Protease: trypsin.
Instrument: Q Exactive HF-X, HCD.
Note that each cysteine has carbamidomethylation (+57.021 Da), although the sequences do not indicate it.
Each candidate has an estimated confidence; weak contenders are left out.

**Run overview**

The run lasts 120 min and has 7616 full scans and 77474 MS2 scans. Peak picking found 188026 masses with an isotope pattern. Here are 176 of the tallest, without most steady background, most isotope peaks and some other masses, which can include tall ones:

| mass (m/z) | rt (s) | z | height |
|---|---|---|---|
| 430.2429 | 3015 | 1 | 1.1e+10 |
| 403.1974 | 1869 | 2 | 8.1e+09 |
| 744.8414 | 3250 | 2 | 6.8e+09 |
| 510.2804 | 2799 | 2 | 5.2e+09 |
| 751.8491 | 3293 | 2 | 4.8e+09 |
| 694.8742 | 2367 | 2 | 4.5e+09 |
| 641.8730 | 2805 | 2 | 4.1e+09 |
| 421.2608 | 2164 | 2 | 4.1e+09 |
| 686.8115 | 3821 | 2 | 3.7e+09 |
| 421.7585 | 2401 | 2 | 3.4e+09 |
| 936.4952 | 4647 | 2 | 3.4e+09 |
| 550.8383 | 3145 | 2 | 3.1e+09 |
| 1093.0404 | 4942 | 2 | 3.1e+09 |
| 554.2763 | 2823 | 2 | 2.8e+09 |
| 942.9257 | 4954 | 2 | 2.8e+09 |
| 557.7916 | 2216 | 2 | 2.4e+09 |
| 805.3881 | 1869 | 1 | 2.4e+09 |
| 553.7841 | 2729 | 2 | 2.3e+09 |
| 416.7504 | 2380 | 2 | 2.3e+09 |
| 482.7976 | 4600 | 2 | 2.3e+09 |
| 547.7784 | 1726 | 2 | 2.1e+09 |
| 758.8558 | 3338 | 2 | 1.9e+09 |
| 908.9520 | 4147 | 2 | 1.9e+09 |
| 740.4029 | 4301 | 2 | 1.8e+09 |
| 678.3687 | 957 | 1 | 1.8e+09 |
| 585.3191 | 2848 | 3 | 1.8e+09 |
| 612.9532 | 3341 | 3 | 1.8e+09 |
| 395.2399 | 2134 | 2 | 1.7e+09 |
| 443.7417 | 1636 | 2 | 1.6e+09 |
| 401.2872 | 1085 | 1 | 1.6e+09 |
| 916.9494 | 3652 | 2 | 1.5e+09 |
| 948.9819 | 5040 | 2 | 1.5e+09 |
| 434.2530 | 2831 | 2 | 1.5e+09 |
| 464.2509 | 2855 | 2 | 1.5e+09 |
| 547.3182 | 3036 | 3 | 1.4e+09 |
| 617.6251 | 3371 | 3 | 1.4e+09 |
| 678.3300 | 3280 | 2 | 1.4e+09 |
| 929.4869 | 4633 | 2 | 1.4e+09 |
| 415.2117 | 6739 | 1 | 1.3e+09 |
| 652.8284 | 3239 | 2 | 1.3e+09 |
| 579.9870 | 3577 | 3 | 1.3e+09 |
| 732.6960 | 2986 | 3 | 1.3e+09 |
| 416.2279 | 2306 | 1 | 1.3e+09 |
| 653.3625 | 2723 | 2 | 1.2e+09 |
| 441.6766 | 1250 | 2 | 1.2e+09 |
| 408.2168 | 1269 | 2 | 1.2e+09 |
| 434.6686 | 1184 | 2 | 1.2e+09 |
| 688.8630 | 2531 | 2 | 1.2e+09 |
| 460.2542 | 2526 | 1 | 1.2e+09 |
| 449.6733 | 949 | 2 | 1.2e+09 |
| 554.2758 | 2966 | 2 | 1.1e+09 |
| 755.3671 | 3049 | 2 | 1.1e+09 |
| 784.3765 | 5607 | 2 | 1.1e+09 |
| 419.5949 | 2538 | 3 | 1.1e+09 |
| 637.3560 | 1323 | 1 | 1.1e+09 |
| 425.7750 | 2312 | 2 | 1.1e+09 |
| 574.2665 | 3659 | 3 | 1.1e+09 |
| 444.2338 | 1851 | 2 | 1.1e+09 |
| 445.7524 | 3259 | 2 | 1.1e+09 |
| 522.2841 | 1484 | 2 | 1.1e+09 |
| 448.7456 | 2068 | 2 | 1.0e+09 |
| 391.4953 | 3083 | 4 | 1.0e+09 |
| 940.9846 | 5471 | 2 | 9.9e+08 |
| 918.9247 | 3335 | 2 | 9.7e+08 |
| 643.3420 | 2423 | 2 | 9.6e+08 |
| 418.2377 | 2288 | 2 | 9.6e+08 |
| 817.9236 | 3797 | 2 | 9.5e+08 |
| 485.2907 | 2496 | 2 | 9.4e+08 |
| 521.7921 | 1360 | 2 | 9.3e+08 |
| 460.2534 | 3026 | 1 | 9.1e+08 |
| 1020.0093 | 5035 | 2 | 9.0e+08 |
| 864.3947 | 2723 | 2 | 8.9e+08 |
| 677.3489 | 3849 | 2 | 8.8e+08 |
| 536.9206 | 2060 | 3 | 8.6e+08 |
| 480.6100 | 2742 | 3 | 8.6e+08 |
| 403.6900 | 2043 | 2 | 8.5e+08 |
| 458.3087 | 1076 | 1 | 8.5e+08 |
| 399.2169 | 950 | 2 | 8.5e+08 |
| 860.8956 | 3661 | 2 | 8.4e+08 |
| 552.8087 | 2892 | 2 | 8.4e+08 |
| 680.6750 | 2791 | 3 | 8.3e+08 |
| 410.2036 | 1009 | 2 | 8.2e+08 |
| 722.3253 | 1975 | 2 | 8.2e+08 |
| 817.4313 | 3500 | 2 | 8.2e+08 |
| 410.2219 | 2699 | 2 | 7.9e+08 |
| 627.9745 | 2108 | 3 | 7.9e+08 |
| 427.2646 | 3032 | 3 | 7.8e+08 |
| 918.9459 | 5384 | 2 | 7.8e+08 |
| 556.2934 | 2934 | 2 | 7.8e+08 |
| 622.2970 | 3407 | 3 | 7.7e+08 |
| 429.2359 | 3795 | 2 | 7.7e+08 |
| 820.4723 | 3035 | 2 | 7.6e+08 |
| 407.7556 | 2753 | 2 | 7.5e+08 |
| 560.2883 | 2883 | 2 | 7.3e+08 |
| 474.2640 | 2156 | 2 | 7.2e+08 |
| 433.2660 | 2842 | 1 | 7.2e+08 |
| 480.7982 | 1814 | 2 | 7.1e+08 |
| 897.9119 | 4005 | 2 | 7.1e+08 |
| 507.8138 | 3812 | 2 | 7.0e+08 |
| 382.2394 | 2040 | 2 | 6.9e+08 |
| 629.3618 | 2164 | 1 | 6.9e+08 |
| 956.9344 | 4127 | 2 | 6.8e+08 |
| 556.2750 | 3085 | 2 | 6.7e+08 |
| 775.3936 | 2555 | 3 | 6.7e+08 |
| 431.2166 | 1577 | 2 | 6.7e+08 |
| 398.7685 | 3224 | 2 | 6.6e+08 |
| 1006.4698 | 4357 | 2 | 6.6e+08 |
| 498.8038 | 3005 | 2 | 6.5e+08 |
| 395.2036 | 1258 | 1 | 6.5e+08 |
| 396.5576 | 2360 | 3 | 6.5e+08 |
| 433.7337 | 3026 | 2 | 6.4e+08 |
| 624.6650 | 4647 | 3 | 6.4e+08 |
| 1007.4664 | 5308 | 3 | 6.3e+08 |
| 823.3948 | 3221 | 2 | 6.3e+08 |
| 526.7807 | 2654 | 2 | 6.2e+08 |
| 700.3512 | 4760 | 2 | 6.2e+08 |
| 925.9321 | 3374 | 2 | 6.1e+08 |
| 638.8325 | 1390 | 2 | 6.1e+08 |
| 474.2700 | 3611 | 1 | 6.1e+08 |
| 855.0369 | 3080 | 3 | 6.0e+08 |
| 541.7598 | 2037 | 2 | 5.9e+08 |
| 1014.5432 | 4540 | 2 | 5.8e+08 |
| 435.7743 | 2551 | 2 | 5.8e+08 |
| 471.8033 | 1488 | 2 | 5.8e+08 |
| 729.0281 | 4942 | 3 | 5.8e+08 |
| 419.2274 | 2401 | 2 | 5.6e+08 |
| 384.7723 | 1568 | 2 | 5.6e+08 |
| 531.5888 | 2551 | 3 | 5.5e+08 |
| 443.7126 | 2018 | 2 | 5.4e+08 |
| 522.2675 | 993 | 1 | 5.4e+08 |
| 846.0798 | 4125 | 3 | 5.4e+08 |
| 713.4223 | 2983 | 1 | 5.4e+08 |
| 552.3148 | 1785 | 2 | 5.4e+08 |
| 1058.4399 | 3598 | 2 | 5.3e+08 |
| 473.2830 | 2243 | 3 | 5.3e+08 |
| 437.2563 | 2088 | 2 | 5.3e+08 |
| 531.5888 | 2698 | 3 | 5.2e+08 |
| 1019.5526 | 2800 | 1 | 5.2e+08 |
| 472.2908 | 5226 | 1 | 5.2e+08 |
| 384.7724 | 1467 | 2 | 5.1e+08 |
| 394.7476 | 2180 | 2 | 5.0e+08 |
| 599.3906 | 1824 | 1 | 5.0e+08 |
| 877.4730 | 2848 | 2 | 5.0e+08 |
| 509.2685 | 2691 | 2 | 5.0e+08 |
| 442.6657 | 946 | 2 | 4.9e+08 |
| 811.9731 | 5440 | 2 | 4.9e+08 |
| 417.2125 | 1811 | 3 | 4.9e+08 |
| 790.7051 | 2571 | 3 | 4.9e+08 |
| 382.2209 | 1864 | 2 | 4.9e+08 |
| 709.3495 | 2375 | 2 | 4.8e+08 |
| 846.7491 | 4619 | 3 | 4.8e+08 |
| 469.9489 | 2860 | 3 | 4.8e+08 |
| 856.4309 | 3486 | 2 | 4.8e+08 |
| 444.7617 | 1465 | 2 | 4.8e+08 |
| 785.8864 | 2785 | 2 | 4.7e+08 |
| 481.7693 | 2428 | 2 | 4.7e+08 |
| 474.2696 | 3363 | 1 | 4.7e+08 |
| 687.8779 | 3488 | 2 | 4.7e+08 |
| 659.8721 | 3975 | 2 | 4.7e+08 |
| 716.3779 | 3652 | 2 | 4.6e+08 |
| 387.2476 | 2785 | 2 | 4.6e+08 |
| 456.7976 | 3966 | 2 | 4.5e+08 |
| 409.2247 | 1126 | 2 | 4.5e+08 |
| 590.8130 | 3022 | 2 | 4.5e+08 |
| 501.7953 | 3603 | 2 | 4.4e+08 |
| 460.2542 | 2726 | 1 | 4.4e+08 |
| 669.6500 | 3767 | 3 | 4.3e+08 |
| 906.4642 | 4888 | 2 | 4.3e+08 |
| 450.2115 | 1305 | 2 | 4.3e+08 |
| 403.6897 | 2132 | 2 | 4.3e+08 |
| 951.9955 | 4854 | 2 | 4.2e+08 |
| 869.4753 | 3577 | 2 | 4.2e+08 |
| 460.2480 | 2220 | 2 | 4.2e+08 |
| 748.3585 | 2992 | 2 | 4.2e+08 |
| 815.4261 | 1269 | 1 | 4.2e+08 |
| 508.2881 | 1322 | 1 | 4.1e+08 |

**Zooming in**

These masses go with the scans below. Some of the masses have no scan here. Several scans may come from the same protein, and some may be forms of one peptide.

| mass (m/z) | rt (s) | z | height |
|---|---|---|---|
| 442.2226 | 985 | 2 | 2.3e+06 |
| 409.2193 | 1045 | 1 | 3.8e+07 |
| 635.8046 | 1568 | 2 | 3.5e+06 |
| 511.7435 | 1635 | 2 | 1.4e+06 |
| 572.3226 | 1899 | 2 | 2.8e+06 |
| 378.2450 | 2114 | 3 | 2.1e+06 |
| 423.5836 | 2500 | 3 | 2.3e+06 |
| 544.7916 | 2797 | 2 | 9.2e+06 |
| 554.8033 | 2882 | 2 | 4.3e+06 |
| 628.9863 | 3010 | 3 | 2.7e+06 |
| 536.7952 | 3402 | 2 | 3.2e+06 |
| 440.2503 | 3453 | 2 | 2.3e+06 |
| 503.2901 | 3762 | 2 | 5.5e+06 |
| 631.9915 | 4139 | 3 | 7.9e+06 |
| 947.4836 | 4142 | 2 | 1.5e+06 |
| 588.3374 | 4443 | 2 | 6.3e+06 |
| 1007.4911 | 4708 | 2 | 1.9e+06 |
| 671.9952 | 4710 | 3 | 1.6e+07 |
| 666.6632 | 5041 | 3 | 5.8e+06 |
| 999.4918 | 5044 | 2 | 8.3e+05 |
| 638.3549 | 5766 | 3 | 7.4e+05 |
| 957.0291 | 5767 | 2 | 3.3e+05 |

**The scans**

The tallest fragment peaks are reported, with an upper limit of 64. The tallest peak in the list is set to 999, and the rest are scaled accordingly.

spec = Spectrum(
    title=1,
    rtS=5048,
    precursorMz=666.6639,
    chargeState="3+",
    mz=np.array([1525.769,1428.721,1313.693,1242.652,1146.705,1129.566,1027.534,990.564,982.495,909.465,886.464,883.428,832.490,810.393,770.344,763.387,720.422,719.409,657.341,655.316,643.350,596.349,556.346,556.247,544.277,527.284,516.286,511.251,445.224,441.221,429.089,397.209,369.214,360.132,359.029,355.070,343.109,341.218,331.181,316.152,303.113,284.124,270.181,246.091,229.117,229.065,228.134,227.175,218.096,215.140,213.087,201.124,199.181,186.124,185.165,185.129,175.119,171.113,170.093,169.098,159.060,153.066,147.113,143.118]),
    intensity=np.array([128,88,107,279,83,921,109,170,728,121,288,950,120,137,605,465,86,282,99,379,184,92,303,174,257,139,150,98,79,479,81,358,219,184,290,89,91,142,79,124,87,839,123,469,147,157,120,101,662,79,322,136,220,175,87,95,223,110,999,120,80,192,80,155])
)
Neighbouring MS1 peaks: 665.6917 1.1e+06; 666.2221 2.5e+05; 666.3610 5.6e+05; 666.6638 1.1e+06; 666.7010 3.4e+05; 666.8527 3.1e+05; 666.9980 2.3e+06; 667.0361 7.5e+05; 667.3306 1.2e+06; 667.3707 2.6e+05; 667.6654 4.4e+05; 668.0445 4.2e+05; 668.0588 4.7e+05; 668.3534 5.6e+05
Candidate: NMGGLPDALFVIDVDHER (0.99)
What each peak is: internal-GL-CO at 143.118; internal-GL at 171.113; y1 at 175.119; internal-AL at 185.129; internal-ID-CO at 201.124; internal-PD at 213.087; a2 at 218.096; internal-GGL at 228.134; b2-NH3 at 229.065; internal-ID at 229.117; b2 at 246.091; internal-PDA at 284.124; b3 at 303.113; b4-NH3 at 343.109; b4 at 360.132; internal-LPDA at 397.209; y3 at 441.221; internal-PDALF at 544.277; y4 at 556.247; internal-PDALFV at 643.350; y5 at 655.316; y11 2+ at 657.341; y13 2+ at 763.387; y6 at 770.344; y7 at 883.428; y8 at 982.495; y9 at 1129.566; y10 at 1242.652; y11 at 1313.693; y12 at 1428.721; y13 at 1525.769

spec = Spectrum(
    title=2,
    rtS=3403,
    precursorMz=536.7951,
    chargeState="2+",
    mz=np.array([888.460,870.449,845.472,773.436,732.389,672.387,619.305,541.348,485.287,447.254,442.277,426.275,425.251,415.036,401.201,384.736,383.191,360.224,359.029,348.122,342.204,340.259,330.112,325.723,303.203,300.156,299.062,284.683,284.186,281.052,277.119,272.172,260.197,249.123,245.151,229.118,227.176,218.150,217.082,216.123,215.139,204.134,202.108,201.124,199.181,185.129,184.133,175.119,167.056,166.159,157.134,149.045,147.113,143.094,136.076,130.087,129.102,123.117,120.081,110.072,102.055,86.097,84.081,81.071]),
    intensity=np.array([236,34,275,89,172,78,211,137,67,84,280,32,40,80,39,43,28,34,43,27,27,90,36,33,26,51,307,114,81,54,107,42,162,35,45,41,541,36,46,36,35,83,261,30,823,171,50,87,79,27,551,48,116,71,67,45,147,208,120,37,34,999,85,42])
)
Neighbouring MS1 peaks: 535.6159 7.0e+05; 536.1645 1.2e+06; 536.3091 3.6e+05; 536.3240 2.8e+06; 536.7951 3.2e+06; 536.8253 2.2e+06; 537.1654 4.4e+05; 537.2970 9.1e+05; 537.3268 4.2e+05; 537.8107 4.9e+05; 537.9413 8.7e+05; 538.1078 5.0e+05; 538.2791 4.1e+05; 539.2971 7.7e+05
Candidate: AIDTMVPIGR (0.99)
What each peak is: immonium L/I at 86.097; a2 at 157.134; y1 at 175.119; b2 at 185.129; b3 at 300.156; internal-DTM-H2O at 330.112; internal-DTM at 348.122; b4-H2O at 383.191; b4 at 401.201; y4-NH3 at 425.251; y4 at 442.277; y5 at 541.348; y6 at 672.387; y7 at 773.436; y8-H2O at 870.449; y8 at 888.460

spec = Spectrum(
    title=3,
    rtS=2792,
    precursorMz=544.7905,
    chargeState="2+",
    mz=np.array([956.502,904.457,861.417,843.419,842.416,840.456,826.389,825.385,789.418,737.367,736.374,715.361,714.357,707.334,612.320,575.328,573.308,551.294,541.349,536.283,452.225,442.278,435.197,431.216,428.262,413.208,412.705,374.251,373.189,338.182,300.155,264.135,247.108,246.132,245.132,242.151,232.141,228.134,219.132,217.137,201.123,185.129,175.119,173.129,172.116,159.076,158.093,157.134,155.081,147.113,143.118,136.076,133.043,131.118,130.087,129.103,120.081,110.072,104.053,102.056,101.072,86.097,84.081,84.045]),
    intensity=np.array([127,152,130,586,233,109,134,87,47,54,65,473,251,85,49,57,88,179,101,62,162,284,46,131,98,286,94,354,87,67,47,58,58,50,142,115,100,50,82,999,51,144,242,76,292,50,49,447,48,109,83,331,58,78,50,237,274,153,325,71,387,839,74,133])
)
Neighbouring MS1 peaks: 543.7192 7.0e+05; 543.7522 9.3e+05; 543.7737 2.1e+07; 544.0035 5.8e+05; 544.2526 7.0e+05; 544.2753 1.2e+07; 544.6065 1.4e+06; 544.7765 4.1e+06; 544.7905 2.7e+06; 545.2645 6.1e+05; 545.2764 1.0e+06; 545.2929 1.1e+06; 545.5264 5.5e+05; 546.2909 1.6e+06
Relative to scan 2, the neutral mass is about 15.99 Da heavier. Recurring here: that scan's b2, b3, y1, y4 and y5. Moved by the same mass: that scan's y8 to 904.457.
Candidate: AIDTM(ox)VPIGR (0.99)
What each peak is: immonium L/I at 86.097; immonium M at 104.053; a2 at 157.134; y1-NH3 at 158.093; y1 at 175.119; b2 at 185.129; y2 at 232.141; b3 at 300.155; y4 at 442.278; parent-NH3 2+ at 536.283; y5 at 541.349; y8-CH4SO at 840.456; y8 at 904.457
Likely interfering peptide: MLQYVNYR, 2+, precursor 543.77. Ions: b2 at 245.132; y2 at 338.182; b3 at 373.189; y3 at 452.225; y4 at 551.294; y5 at 714.357; y6 at 842.416

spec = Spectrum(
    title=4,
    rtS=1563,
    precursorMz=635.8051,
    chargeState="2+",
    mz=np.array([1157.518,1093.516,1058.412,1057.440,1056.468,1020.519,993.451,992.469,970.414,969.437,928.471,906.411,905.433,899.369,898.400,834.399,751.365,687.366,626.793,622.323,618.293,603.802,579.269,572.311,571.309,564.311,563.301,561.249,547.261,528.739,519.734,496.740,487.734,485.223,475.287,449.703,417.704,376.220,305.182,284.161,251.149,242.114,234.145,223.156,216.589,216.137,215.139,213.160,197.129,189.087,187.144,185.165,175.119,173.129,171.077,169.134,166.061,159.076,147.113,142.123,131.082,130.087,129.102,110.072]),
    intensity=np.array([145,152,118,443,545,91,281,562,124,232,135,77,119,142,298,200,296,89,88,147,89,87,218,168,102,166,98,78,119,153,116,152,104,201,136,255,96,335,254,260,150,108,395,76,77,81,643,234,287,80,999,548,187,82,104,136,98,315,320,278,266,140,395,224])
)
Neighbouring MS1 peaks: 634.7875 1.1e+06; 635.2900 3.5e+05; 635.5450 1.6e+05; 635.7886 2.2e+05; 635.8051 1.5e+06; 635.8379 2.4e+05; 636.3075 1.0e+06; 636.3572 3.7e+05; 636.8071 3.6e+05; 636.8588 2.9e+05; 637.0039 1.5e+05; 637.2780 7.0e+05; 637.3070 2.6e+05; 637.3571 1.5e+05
Candidate: ITSAM(ox)EM(ox)VAASK (0.99)
What each peak is: y1-H2O at 129.102; y1-NH3 at 130.087; internal-SA-CO at 131.082; y1 at 147.113; internal-SA at 159.076; internal-TS-H2O at 171.077; a2 at 187.144; internal-TS at 189.087; b2-H2O at 197.129; b2 at 215.139; y2-H2O at 216.137; y2 at 234.145; b3-H2O at 284.161; y3 at 305.182; y4 at 376.220; y8-CH4SO 2+ at 417.704; y8 2+ at 449.703; y5 at 475.287; y9 2+ at 485.223; y10-CH4SO 2+ at 496.740; y10-H2O 2+ at 519.734; y10 2+ at 528.739; parent-CH4SO 2+ at 603.802; y6 at 622.323; y7-CH4SO at 687.366; y7 at 751.365; y8-CH4SO at 834.399; y8 at 898.400; y9 at 969.437; y10-CH4SO at 992.469; y10 at 1056.468; y11-CH4SO at 1093.516; y11 at 1157.518

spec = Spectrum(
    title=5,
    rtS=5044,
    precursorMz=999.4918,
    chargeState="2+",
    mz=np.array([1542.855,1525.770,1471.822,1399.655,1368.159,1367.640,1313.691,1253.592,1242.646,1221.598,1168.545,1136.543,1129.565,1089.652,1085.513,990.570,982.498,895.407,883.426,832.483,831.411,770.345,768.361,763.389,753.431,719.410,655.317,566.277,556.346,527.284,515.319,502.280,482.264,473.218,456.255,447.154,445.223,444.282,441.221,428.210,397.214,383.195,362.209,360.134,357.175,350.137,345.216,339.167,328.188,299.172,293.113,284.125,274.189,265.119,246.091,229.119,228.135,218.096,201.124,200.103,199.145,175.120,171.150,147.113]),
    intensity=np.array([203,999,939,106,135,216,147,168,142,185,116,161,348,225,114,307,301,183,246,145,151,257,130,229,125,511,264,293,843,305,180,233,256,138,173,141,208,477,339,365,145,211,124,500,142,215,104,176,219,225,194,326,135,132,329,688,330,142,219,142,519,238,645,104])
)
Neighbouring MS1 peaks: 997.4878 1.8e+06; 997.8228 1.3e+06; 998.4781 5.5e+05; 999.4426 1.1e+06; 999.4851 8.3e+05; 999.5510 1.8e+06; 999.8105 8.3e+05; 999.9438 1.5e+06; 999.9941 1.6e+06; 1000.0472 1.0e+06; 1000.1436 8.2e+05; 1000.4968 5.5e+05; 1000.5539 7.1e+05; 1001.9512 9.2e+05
Same neutral mass as scan 1, in a different charge state and at about the same time. Recurring here: scan 1's y6, y7, y8, y9, y10, y11, y13 and y13 2+.
Candidate: NMGGLPDALFVIDVDHER (0.99)
What each peak is: y1 at 175.120; a2 at 218.096; internal-GGL at 228.135; b2 at 246.091; internal-PDA at 284.125; internal-VID at 328.188; b4 at 360.134; internal-GLPD at 383.195; y3 at 441.221; a5 at 445.223; b5 at 473.218; y5 at 655.317; y13 2+ at 763.389; y6 at 770.345; y7 at 883.426; y8 at 982.498; y9 at 1129.565; y10 at 1242.646; y11 at 1313.691; y13 at 1525.770

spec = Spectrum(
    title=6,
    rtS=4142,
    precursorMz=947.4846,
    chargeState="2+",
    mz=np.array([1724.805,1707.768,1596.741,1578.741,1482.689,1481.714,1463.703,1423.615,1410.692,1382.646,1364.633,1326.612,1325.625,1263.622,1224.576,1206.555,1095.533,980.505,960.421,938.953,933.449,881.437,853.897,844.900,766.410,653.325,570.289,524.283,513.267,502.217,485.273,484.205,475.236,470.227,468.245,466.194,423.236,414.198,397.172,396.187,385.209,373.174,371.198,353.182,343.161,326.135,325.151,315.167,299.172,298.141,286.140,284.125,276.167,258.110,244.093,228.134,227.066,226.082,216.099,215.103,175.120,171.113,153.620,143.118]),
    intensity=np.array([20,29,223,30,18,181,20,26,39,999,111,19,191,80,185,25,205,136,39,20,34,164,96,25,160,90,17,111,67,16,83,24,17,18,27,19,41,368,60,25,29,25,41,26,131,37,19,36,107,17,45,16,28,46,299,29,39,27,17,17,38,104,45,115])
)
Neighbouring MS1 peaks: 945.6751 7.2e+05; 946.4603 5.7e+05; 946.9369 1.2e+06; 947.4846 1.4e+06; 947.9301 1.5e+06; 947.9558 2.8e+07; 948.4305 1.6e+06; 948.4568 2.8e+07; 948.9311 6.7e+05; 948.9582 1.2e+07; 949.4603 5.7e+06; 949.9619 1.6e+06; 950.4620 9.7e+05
Candidate: EQIIFPEIEYDKVDR (0.90)
What each peak is: y1 at 175.120; b2 at 258.110; b3-H2O at 353.182; b3 at 371.198; y10 at 1263.622; y11 at 1410.692
Likely interfering peptide: AVQDVGTEDVDLETFTR, 2+, precursor 947.96. Ions: b2 at 171.113; y2 at 276.167; b3 at 299.172; b4 at 414.198; y3 at 423.236; b5 at 513.267; y4 at 524.283; b6 at 570.289; y5 at 653.325; y6 at 766.410; y7 at 881.437; y8 at 980.505; y9 at 1095.533; y10 at 1224.576; y11 at 1325.625; y12 at 1382.646; y13 at 1481.714; y14 at 1596.741; y15 at 1724.805

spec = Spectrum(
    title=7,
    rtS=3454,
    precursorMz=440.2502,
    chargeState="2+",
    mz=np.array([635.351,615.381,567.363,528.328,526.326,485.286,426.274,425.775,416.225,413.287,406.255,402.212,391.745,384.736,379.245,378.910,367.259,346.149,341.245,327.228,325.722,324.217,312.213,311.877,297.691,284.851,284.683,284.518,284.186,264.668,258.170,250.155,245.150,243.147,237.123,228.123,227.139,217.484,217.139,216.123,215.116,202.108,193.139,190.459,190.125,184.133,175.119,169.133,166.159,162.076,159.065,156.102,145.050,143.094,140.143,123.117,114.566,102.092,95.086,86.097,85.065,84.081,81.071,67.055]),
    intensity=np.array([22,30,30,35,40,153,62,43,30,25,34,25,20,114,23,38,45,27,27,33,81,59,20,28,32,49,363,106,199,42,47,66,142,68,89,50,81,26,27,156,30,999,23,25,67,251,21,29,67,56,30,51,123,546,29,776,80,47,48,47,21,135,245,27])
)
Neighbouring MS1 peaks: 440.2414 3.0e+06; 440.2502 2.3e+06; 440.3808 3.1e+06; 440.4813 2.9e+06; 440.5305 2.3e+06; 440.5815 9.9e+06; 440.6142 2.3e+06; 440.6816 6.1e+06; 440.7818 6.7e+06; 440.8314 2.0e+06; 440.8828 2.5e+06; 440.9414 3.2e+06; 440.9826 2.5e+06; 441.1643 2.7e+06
Candidate: no confident match

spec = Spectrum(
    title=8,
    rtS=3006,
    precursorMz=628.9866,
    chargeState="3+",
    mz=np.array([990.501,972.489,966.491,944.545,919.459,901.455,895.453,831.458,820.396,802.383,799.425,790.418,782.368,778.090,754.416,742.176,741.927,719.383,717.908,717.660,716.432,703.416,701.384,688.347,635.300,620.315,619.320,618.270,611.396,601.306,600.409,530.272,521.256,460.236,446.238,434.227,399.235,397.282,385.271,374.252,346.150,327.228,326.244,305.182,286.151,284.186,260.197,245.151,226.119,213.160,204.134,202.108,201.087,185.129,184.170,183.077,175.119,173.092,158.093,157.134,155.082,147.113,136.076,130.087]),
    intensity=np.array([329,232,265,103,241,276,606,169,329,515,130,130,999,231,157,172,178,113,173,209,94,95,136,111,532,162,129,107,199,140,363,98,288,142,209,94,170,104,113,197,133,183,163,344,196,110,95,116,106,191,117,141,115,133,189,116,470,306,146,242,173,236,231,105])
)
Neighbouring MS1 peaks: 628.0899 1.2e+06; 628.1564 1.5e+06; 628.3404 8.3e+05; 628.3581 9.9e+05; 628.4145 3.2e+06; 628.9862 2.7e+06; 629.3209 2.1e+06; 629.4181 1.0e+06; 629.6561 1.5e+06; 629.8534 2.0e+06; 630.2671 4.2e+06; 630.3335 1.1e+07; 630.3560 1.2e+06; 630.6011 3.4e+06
Candidate: EAPIHASNVAIFNSETGK (0.99)
What each peak is: y1-NH3 at 130.087; y1 at 147.113; internal-AI-CO at 157.134; a2 at 173.092; b2-H2O at 183.077; internal-AI at 185.129; b2 at 201.087; y2 at 204.134; y3 at 305.182; y4 at 434.227; internal-AIFN at 446.238; b9 2+ at 460.236; y5 at 521.256; b5-H2O at 530.272; b6-H2O at 601.306; y6-NH3 at 618.270; b6 at 619.320; internal-PIHASN at 620.315; y6 at 635.300; b7-H2O at 688.347; y7 at 782.368; b8-H2O at 802.383; b8 at 820.396; y8 at 895.453; b9-H2O at 901.455; b9 at 919.459; y9 at 966.491; b10-H2O at 972.489; b10 at 990.501

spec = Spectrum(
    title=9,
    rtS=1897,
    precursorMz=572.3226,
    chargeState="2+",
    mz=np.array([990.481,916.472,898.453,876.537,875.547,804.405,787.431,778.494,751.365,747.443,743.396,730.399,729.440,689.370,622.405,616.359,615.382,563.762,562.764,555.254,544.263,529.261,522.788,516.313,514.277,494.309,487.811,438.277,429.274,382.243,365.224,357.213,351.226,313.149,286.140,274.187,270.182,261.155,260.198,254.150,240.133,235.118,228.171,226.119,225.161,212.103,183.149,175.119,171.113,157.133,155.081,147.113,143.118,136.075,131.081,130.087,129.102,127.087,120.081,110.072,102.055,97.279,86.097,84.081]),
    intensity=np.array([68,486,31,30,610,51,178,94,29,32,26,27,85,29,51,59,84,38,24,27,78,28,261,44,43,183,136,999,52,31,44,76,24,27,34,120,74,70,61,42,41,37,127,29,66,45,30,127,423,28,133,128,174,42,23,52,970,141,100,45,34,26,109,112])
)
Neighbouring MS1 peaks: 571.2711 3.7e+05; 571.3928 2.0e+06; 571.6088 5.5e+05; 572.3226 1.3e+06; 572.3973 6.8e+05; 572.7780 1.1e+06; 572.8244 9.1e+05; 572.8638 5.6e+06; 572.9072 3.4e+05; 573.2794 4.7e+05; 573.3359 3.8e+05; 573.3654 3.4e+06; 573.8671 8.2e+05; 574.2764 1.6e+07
Candidate: VKEGDVIEVR (0.99)
What each peak is: immonium K-NH3 at 84.081; immonium L/I at 86.097; immonium E at 102.055; y1 at 175.119; b2 at 228.171; y2 at 274.187; b3 at 357.213; y9-NH3 2+ at 514.277; y4 at 516.313; y9 2+ at 522.788; b5 at 529.261; y5 at 615.382; y7 at 787.431; y8 at 916.472
Likely interfering peptide: GIVPGVKPHLK, 2+, precursor 572.86. Ions: y1 at 147.113; b2 at 171.113; y2 at 260.198; b3 at 270.182; y4 at 494.309; y5 at 622.405; y7 at 778.494; y8 at 875.547

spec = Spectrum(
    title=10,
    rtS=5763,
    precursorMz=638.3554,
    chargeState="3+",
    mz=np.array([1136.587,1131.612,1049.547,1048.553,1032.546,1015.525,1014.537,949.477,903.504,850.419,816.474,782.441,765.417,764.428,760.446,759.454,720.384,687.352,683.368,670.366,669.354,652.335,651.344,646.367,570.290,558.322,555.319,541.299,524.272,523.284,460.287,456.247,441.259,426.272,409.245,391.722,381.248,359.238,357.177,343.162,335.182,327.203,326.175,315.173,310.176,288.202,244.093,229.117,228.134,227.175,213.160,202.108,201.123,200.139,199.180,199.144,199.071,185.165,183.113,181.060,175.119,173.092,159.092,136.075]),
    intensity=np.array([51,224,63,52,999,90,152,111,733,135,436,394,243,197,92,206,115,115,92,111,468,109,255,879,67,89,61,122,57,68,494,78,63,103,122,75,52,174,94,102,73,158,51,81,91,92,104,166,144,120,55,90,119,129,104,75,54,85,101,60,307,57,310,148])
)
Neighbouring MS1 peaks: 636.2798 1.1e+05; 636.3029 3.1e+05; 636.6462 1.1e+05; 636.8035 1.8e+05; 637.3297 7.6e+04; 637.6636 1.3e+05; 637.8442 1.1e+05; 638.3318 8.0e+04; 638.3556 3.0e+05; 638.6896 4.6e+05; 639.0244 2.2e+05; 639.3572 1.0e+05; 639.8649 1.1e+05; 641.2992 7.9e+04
Candidate: QVVVDQLVESGLWTALR (0.99)
What each peak is: immonium W at 159.092; internal-TA at 173.092; y1 at 175.119; internal-LV-CO at 185.165; internal-VV at 199.144; a2 at 200.139; internal-VE-CO at 201.123; internal-LV at 213.160; b2 at 228.134; internal-VE at 229.117; internal-DQ at 244.093; y2 at 288.202; b3-NH3 at 310.176; y5-NH3 2+ at 315.173; b3 at 327.203; internal-VDQ at 343.162; internal-DQL at 357.177; y3 at 359.238; b4-NH3 at 409.245; b4 at 426.272; internal-VDQL at 456.247; y4 at 460.287; b5-H2O at 523.284; b5-NH3 at 524.272; b5 at 541.299; y5 at 646.367; b6-H2O at 651.344; b6-NH3 at 652.335; b6 at 669.354; y6 at 759.454; b7-H2O at 764.428; b7-NH3 at 765.417; b7 at 782.441; y7 at 816.474; y8 at 903.504; y9-H2O at 1014.537; y9-NH3 at 1015.525; y9 at 1032.546; y10 at 1131.612; b11-H2O at 1136.587

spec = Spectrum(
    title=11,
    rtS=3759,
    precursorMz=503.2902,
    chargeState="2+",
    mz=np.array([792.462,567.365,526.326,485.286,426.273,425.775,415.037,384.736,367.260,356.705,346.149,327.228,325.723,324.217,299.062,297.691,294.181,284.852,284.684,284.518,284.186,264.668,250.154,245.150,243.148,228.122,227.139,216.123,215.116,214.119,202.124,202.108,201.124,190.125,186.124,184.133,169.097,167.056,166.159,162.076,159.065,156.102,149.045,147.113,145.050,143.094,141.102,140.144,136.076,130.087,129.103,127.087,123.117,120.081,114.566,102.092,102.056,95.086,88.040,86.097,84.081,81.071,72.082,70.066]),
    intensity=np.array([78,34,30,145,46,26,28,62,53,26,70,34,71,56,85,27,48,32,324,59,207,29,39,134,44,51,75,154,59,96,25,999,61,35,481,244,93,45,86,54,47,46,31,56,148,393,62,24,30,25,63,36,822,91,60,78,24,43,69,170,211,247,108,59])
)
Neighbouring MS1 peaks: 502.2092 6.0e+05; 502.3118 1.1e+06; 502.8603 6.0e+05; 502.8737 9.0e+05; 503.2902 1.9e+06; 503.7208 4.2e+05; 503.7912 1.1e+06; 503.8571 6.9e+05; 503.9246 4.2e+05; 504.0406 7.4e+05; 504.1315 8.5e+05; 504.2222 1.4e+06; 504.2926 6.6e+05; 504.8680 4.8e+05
Candidate: NVGGISALFK (0.25)
What each peak is: immonium V at 72.082; immonium K-NH3 at 84.081; immonium L/I at 86.097; immonium F at 120.081; y1-H2O at 129.103; y1-NH3 at 130.087; y1 at 147.113; a2 at 186.124; b2 at 214.119; a3 at 243.148; y2 at 294.181; y8 at 792.462

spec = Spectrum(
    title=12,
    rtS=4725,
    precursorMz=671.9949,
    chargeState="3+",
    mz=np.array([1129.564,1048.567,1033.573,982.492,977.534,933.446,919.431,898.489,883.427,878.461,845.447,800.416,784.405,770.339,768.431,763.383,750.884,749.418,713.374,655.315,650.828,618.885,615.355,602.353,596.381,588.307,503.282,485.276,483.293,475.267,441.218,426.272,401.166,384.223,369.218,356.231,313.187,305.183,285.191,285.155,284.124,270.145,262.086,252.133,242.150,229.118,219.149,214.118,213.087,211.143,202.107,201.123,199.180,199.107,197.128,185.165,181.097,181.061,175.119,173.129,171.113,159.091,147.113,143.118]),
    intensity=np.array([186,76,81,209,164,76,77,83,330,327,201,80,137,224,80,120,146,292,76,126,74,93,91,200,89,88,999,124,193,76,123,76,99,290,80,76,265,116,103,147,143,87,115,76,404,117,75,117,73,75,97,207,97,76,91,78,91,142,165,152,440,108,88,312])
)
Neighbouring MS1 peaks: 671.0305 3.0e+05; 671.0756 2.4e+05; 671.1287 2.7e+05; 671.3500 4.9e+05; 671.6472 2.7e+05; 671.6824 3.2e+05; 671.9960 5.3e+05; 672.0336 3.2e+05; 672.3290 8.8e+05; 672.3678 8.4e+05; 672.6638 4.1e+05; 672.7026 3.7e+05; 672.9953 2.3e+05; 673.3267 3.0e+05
Relative to scan 1, this peptide measures about 15.99 Da heavier. The peaks in common include that scan's y1, y3, y5, y6, y7, y8, y9 and y13 2+. Shifted by that mass: that scan's b2 to 262.086.
Candidate: NM(ox)GGLPDALFVIDVDHER (0.99)
What each peak is: y1 at 175.119; b2 at 262.086; y3 at 441.218; y5 at 655.315; y13 2+ at 763.383; y6 at 770.339; y7 at 883.427; y8 at 982.492; y9 at 1129.564

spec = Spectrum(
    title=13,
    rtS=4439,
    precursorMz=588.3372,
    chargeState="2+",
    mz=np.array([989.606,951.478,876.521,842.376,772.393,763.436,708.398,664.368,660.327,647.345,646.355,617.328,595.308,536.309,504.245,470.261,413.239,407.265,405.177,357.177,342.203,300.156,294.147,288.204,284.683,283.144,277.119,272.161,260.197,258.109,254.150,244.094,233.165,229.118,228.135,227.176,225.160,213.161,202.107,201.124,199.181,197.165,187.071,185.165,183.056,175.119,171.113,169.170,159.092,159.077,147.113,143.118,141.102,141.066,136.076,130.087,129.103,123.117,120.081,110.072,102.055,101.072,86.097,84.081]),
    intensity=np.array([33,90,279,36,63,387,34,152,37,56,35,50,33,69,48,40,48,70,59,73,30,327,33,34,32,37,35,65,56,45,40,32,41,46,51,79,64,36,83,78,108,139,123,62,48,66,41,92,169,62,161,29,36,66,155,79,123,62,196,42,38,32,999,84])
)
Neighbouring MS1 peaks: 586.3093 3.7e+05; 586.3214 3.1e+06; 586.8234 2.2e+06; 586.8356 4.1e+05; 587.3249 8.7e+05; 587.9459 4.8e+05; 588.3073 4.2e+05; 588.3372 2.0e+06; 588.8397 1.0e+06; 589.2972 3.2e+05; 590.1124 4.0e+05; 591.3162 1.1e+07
Candidate: ADILVQEFIK (0.99)
What each peak is: immonium K-NH3 at 84.081; immonium L/I at 86.097; immonium Q at 101.072; immonium E at 102.055; immonium F at 120.081; y1-H2O at 129.103; y1-NH3 at 130.087; y1 at 147.113; a2 at 159.077; internal-LV-CO at 185.165; b2 at 187.071; internal-IL-CO at 199.181; internal-DI-CO at 201.124; internal-LV at 213.161; internal-IL at 227.176; internal-VQ at 228.135; internal-DI at 229.118; internal-QE at 258.109; y2 at 260.197; a3 at 272.161; internal-EF at 277.119; b3 at 300.156; internal-DIL at 342.203; internal-VQE at 357.177; internal-QEF at 405.177; y3 at 407.265; b4 at 413.239; internal-LVQE at 470.261; internal-VQEF at 504.245; y4 at 536.309; y5-H2O at 646.355; y5-NH3 at 647.345; y5 at 664.368; y6 at 763.436; y7 at 876.521; y8 at 989.606

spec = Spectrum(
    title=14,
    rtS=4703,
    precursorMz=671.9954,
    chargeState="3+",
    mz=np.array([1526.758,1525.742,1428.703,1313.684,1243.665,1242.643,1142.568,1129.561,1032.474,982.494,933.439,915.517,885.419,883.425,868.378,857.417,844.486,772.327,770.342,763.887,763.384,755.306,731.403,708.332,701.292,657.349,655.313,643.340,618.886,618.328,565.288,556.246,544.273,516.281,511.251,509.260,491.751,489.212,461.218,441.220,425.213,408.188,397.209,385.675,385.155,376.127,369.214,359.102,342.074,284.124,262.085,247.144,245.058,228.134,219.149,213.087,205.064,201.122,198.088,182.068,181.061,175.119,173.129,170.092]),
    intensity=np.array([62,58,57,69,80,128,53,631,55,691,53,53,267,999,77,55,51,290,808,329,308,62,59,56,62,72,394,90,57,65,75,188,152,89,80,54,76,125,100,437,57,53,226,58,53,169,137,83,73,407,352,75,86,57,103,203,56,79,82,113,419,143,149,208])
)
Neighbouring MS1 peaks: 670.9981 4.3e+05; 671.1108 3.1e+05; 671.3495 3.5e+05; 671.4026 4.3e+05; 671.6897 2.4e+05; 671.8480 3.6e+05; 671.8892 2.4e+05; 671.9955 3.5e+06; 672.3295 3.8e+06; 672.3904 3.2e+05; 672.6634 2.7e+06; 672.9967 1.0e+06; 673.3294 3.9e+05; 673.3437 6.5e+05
The same precursor as scan 12 and at about the same time. Shared peaks include that scan's y1, y3, y5, y6, y7, y8, y9 and y13 2+.
Candidate: NM(ox)GGLPDALFVIDVDHER (0.99)
What each peak is: y1 at 175.119; b2-CH4SO at 198.088; internal-M(ox)G at 205.064; internal-PD at 213.087; internal-FV-CO at 219.149; internal-GGL at 228.134; b2-NH3 at 245.058; internal-FV at 247.144; b2 at 262.085; internal-PDA at 284.124; b4-NH3 at 359.102; b4 at 376.127; y6 2+ at 385.675; internal-LPDA at 397.209; b5-CH4SO at 425.213; y3 at 441.220; a5 at 461.218; b5 at 489.212; y8 2+ at 491.751; internal-PDALF at 544.273; y4 at 556.246; y9 2+ at 565.288; internal-PDALFV at 643.340; y5 at 655.313; y11 2+ at 657.349; b7 at 701.292; b8-CH4SO at 708.332; b8-NH3 at 755.306; y13 2+ at 763.384; y13 2+ M+1 at 763.887; y6 at 770.342; b8 at 772.327; a9 at 857.417; b9-NH3 at 868.378; y7 at 883.425; b9 at 885.419; y8 at 982.494; b10 at 1032.474; y9 at 1129.561; y10 at 1242.643; y11 at 1313.684; y12 at 1428.703

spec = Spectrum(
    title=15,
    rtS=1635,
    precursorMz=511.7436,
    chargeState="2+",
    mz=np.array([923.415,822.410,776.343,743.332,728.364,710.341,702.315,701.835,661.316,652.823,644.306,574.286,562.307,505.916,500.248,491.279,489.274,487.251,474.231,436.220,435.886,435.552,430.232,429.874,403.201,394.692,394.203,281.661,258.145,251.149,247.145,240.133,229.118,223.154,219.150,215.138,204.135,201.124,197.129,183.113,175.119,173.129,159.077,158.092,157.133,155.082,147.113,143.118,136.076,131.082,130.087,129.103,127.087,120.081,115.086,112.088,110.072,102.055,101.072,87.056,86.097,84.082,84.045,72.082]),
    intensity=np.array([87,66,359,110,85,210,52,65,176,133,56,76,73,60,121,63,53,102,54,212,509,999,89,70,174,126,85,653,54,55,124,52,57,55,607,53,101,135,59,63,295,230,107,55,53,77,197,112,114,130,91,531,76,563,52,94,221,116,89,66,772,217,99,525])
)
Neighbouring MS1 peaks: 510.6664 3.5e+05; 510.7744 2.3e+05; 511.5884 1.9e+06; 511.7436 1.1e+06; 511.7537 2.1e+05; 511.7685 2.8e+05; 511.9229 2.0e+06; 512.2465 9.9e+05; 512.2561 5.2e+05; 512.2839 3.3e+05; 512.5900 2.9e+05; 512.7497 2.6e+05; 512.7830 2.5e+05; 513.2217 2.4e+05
Candidate: VFDSSGPEGK (0.99)
What each peak is: immonium V at 72.082; immonium E-H2O at 84.045; immonium K-NH3 at 84.082; immonium E at 102.055; immonium F at 120.081; y1-H2O at 129.103; y1-NH3 at 130.087; y1 at 147.113; y2 at 204.135; a2 at 219.150; b2 at 247.145; y4 at 430.232; y5 at 487.251; y6 at 574.286; y7 at 661.316; y8 at 776.343; y9 at 923.415

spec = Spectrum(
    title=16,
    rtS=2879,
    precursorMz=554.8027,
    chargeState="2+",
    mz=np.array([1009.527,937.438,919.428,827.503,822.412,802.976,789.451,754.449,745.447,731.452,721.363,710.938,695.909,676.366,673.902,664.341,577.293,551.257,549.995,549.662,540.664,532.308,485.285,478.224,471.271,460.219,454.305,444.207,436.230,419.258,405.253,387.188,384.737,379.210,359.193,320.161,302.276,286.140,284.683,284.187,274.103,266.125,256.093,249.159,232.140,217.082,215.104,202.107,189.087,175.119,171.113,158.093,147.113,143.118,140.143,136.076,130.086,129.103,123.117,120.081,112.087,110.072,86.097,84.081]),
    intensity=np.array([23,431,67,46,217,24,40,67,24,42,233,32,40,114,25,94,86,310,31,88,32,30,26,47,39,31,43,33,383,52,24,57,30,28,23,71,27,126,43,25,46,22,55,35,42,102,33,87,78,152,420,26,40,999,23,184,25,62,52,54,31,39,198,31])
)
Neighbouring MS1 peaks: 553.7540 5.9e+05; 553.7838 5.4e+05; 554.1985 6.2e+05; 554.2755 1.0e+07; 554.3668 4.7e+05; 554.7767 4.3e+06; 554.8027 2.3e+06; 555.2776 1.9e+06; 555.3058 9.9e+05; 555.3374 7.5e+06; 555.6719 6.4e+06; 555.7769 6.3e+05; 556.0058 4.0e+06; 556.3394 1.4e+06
Candidate: VGYIVVSTDR (0.99)
What each peak is: immonium L/I at 86.097; immonium R-NH3 at 112.087; a2 at 129.103; immonium Y at 136.076; y1-NH3 at 158.093; y1 at 175.119; b3 at 320.161; y4-H2O at 460.219; y4 at 478.224; b5 at 532.308; y5 at 577.293; y6 at 676.366; y7 at 789.451; y9 at 1009.527

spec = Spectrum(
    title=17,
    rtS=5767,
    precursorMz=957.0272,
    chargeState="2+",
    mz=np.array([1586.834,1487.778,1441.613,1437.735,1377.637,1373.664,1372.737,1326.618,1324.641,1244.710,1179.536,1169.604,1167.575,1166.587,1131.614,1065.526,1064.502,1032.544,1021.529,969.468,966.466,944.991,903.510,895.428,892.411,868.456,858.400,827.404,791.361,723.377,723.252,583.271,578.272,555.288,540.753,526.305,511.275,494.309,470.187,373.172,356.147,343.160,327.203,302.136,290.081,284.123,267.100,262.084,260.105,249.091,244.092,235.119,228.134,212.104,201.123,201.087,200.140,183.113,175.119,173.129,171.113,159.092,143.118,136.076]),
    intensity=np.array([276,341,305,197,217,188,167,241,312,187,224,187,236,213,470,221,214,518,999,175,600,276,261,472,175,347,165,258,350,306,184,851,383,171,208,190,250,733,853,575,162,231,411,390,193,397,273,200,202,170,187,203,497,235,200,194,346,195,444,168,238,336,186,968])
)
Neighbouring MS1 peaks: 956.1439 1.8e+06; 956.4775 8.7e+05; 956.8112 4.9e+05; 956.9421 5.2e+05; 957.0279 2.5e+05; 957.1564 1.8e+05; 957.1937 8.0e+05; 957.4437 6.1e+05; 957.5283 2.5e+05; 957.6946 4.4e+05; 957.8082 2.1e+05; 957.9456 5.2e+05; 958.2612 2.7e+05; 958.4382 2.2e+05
The same neutral mass as scan 10, at another charge and at about the same time. The peaks in common include scan 10's b2, b3, y1, y8, y9 and y10.
Candidate: QVVVDQLVESGLWTALR (0.98)
What each peak is: immonium W at 159.092; y1 at 175.119; a2 at 200.140; b2 at 228.134; b3 at 327.203; internal-VDQ at 343.160; internal-VESG at 373.172; y8 at 903.510; y9 at 1032.544; y10 at 1131.614; y11 at 1244.710; y12 at 1372.737; y13 at 1487.778; y14 at 1586.834
Likely interfering peptide: VDWPSAVVEGGSSGSGLLTVAGDGSYQLR, 3+, precursor 955.47. Ions: y6 at 723.377; y8 at 895.428; y9 at 966.466; y10 at 1065.526; y11 at 1166.587

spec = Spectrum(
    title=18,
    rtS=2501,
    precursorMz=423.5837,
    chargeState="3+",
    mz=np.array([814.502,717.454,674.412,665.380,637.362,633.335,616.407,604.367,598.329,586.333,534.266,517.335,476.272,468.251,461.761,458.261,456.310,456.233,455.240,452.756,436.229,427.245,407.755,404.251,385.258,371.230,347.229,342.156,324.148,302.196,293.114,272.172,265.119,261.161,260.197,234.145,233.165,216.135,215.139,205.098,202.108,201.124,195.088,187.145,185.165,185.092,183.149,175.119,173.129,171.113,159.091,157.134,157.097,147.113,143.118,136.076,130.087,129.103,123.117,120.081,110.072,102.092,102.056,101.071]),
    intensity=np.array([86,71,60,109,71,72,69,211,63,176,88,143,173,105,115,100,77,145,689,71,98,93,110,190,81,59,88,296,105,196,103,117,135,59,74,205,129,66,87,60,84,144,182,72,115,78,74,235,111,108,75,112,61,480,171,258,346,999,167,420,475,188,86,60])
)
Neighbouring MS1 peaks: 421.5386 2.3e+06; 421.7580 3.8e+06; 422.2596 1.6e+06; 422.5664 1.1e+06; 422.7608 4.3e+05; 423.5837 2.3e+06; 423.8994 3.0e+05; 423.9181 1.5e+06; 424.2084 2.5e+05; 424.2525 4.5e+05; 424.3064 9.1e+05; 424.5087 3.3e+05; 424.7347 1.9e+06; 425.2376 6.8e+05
Candidate: HGFLPLKEISK (0.99)
What each peak is: immonium E at 102.056; immonium H at 110.072; immonium F at 120.081; y1-H2O at 129.103; y1-NH3 at 130.087; y1 at 147.113; internal-IS-CO at 173.129; b2 at 195.088; internal-IS at 201.124; internal-GF at 205.098; y2-H2O at 216.135; internal-FL-CO at 233.165; y2 at 234.145; internal-FL at 261.161; b3-H2O at 324.148; b3 at 342.156; y3 at 347.229; internal-LKE at 371.230; y7 2+ at 407.755; a4 at 427.245; b8-H2O 2+ at 452.756; b4 at 455.240; y4-H2O at 458.261; b8 2+ at 461.761; y4 at 476.272; y5 at 604.367; b6 at 665.380; y6 at 717.454; y7 at 814.502

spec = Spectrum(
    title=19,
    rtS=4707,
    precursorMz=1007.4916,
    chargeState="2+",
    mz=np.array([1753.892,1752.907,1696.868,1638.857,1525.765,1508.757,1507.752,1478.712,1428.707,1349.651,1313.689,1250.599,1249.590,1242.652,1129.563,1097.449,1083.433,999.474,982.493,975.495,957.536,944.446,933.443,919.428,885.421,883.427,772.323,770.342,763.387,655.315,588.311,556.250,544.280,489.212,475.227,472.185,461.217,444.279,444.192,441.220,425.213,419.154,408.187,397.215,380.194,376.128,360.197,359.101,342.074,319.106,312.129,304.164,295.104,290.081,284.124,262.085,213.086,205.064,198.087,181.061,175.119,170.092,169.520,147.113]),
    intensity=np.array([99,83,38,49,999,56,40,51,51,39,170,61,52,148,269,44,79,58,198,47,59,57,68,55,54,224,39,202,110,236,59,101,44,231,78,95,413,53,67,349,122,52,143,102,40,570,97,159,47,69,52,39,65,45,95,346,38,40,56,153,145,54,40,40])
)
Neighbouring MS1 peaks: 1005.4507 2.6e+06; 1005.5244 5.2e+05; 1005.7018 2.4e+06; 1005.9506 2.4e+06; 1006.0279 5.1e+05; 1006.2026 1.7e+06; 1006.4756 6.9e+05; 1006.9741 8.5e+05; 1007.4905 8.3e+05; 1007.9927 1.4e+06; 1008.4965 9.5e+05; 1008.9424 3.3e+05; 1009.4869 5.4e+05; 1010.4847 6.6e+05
Same neutral mass as scan 14, in a different charge state and at about the same time. The peaks in common include scan 14's y6, y7, y8, y9, y10, y11, y12 and y13 2+.
Candidate: NM(ox)GGLPDALFVIDVDHER (0.99)
What each peak is: y1 at 175.119; b2-CH4SO at 198.087; internal-M(ox)G at 205.064; internal-PD at 213.086; b2 at 262.085; internal-PDA at 284.124; y2 at 304.164; b4-CH4SO at 312.129; b3 at 319.106; b4-NH3 at 359.101; b4 at 376.128; b5-CH4SO at 425.213; y3 at 441.220; a5 at 461.217; b5-NH3 at 472.185; b5 at 489.212; internal-PDALF at 544.280; y4 at 556.250; y5 at 655.315; y13 2+ at 763.387; y6 at 770.342; b8 at 772.323; y7 at 883.427; b9 at 885.421; parent-CH4SO 2+ at 975.495; y8 at 982.493; y9 at 1129.563; y10 at 1242.652; y11 at 1313.689; y12 at 1428.707; y13-H2O at 1507.752; y13-H2O M+1 at 1508.757; y13 at 1525.765; y14 at 1638.857; y16 at 1752.907
Likely interfering peptide: YDGTVEVDGM(ox)DLILDGQR, 2+, precursor 1006.47. Ions: y3 at 360.197; y4 at 475.227; y5 at 588.311; b10 at 1083.433

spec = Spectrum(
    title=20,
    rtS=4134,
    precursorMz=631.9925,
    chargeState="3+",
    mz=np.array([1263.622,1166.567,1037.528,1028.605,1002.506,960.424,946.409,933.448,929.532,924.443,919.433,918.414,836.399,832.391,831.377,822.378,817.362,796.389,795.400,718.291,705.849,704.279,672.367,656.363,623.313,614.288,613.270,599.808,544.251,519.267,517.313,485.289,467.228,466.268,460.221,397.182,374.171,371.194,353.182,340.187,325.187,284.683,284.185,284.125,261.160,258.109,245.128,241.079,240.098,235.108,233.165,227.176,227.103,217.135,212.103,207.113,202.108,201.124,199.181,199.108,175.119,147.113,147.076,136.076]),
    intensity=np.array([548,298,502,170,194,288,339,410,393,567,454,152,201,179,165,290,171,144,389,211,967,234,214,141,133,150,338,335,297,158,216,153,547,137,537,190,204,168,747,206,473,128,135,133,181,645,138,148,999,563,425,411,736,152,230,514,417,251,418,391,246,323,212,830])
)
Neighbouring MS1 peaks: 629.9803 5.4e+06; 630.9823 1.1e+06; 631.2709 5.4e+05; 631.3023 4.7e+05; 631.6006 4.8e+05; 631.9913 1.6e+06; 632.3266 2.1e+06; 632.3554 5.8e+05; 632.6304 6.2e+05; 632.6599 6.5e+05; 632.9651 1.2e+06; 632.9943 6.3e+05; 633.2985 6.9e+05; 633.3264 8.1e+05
Same neutral mass as scan 6, at another charge and at about the same time. Shared peaks include scan 6's b2, b3, y1 and y10.
Candidate: EQIIFPEIEYDKVDR (0.99)
What each peak is: immonium Y at 136.076; y1 at 175.119; b2-H2O at 240.098; b2 at 258.109; internal-PEI at 340.187; b3-H2O at 353.182; b3 at 371.194; internal-FPE at 374.171; b4-H2O at 466.268; y4 at 517.313; y8 2+ at 519.267; y10-H2O 2+ at 623.313; y11 2+ at 705.849; y6 at 795.400; y7 at 924.443; y8 at 1037.528; y9 at 1166.567; y10 at 1263.622

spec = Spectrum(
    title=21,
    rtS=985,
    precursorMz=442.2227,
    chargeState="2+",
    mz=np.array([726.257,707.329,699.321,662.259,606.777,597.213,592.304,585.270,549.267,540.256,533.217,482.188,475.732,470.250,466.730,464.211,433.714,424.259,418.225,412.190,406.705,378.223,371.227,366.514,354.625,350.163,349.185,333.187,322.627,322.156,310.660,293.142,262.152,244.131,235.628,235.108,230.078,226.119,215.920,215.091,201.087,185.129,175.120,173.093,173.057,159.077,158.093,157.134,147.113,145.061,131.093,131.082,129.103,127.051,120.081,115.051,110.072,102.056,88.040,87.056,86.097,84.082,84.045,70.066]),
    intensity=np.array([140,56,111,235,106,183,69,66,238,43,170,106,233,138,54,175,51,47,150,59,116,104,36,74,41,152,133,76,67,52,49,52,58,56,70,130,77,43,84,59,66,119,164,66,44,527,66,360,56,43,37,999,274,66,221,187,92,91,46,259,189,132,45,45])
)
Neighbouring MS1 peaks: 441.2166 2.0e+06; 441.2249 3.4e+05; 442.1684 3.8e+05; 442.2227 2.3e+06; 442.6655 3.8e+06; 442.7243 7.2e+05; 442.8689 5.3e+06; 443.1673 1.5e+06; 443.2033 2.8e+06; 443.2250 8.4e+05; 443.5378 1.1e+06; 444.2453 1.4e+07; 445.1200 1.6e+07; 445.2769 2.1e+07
Candidate: ALNDHASR (0.99)
What each peak is: immonium L/I at 86.097; immonium N at 87.056; immonium D at 88.040; immonium H at 110.072; a2 at 157.134; y1-NH3 at 158.093; y1 at 175.120; b2 at 185.129; y4 2+ at 235.628; y2 at 262.152; y5 2+ at 293.142; y3 at 333.187; y6 2+ at 350.163; y7 2+ at 406.705; parent-NH3 2+ at 433.714; y4 at 470.250; y5 at 585.270; y6 at 699.321
Likely interfering peptide: GGDFDKDKDSSR, 3+, precursor 442.87. Ions: b2 at 115.051; b3 at 230.078; y3 at 349.185; y4 at 464.211; y5 at 592.304

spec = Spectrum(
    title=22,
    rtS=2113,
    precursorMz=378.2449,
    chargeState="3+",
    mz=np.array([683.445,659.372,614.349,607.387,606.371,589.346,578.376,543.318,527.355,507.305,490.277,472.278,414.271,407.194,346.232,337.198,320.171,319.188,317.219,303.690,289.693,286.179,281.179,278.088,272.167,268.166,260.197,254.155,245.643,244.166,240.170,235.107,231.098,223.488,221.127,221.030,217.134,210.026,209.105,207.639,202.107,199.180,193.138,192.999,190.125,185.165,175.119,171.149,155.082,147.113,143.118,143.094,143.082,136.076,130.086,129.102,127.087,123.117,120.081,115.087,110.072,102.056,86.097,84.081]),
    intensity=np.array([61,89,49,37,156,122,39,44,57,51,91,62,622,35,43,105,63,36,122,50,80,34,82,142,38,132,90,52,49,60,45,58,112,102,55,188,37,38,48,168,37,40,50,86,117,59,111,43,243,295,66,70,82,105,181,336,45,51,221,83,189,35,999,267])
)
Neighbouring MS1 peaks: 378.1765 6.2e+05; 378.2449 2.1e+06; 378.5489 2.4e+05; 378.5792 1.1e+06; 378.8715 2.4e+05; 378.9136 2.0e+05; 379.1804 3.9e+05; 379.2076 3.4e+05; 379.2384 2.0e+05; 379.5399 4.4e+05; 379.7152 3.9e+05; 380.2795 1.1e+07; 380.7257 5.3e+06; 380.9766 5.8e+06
Candidate: KAHIGVIPGLK (0.99)
What each peak is: immonium K-NH3 at 84.081; immonium L/I at 86.097; immonium H at 110.072; internal-PG-CO at 127.087; y1-H2O at 129.102; y1-NH3 at 130.086; y1 at 147.113; internal-PG at 155.082; y4 2+ at 207.639; internal-AH at 209.105; b4-NH3 2+ at 217.134; b5-NH3 2+ at 245.643; b5 2+ at 254.155; y2 at 260.197; internal-IPG at 268.166; b6 2+ at 303.690; y3 at 317.219; b3-H2O at 319.188; b3-NH3 at 320.171; b3 at 337.198; y4 at 414.271; b5-NH3 at 490.277; b5 at 507.305; y5 at 527.355; a6 at 578.376; b6-NH3 at 589.346; b6 at 606.371; y7 at 683.445

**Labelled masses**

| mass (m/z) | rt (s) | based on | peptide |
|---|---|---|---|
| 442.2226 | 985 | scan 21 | ALNDHASR |
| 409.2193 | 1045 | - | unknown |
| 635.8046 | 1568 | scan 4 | ITSAM(ox)EM(ox)VAASK |
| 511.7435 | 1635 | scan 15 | VFDSSGPEGK |
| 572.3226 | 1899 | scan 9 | VKEGDVIEVR |
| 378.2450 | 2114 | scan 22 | KAHIGVIPGLK |
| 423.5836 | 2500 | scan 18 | HGFLPLKEISK |
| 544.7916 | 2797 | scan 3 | AIDTM(ox)VPIGR |
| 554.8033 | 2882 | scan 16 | VGYIVVSTDR |
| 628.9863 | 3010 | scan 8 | EAPIHASNVAIFNSETGK |
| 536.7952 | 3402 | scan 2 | AIDTMVPIGR |
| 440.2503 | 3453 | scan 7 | unknown |
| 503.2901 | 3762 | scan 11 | NVGGISALFK (only a guess) |
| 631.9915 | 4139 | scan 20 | EQIIFPEIEYDKVDR |
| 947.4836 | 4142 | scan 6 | EQIIFPEIEYDKVDR |
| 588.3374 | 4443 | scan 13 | ADILVQEFIK |
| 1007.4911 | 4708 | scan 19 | NM(ox)GGLPDALFVIDVDHER |
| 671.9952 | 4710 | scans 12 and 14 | NM(ox)GGLPDALFVIDVDHER |
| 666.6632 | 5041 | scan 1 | NMGGLPDALFVIDVDHER |
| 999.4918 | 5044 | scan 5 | NMGGLPDALFVIDVDHER |
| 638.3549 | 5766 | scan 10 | QVVVDQLVESGLWTALR |
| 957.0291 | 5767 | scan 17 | QVVVDQLVESGLWTALR |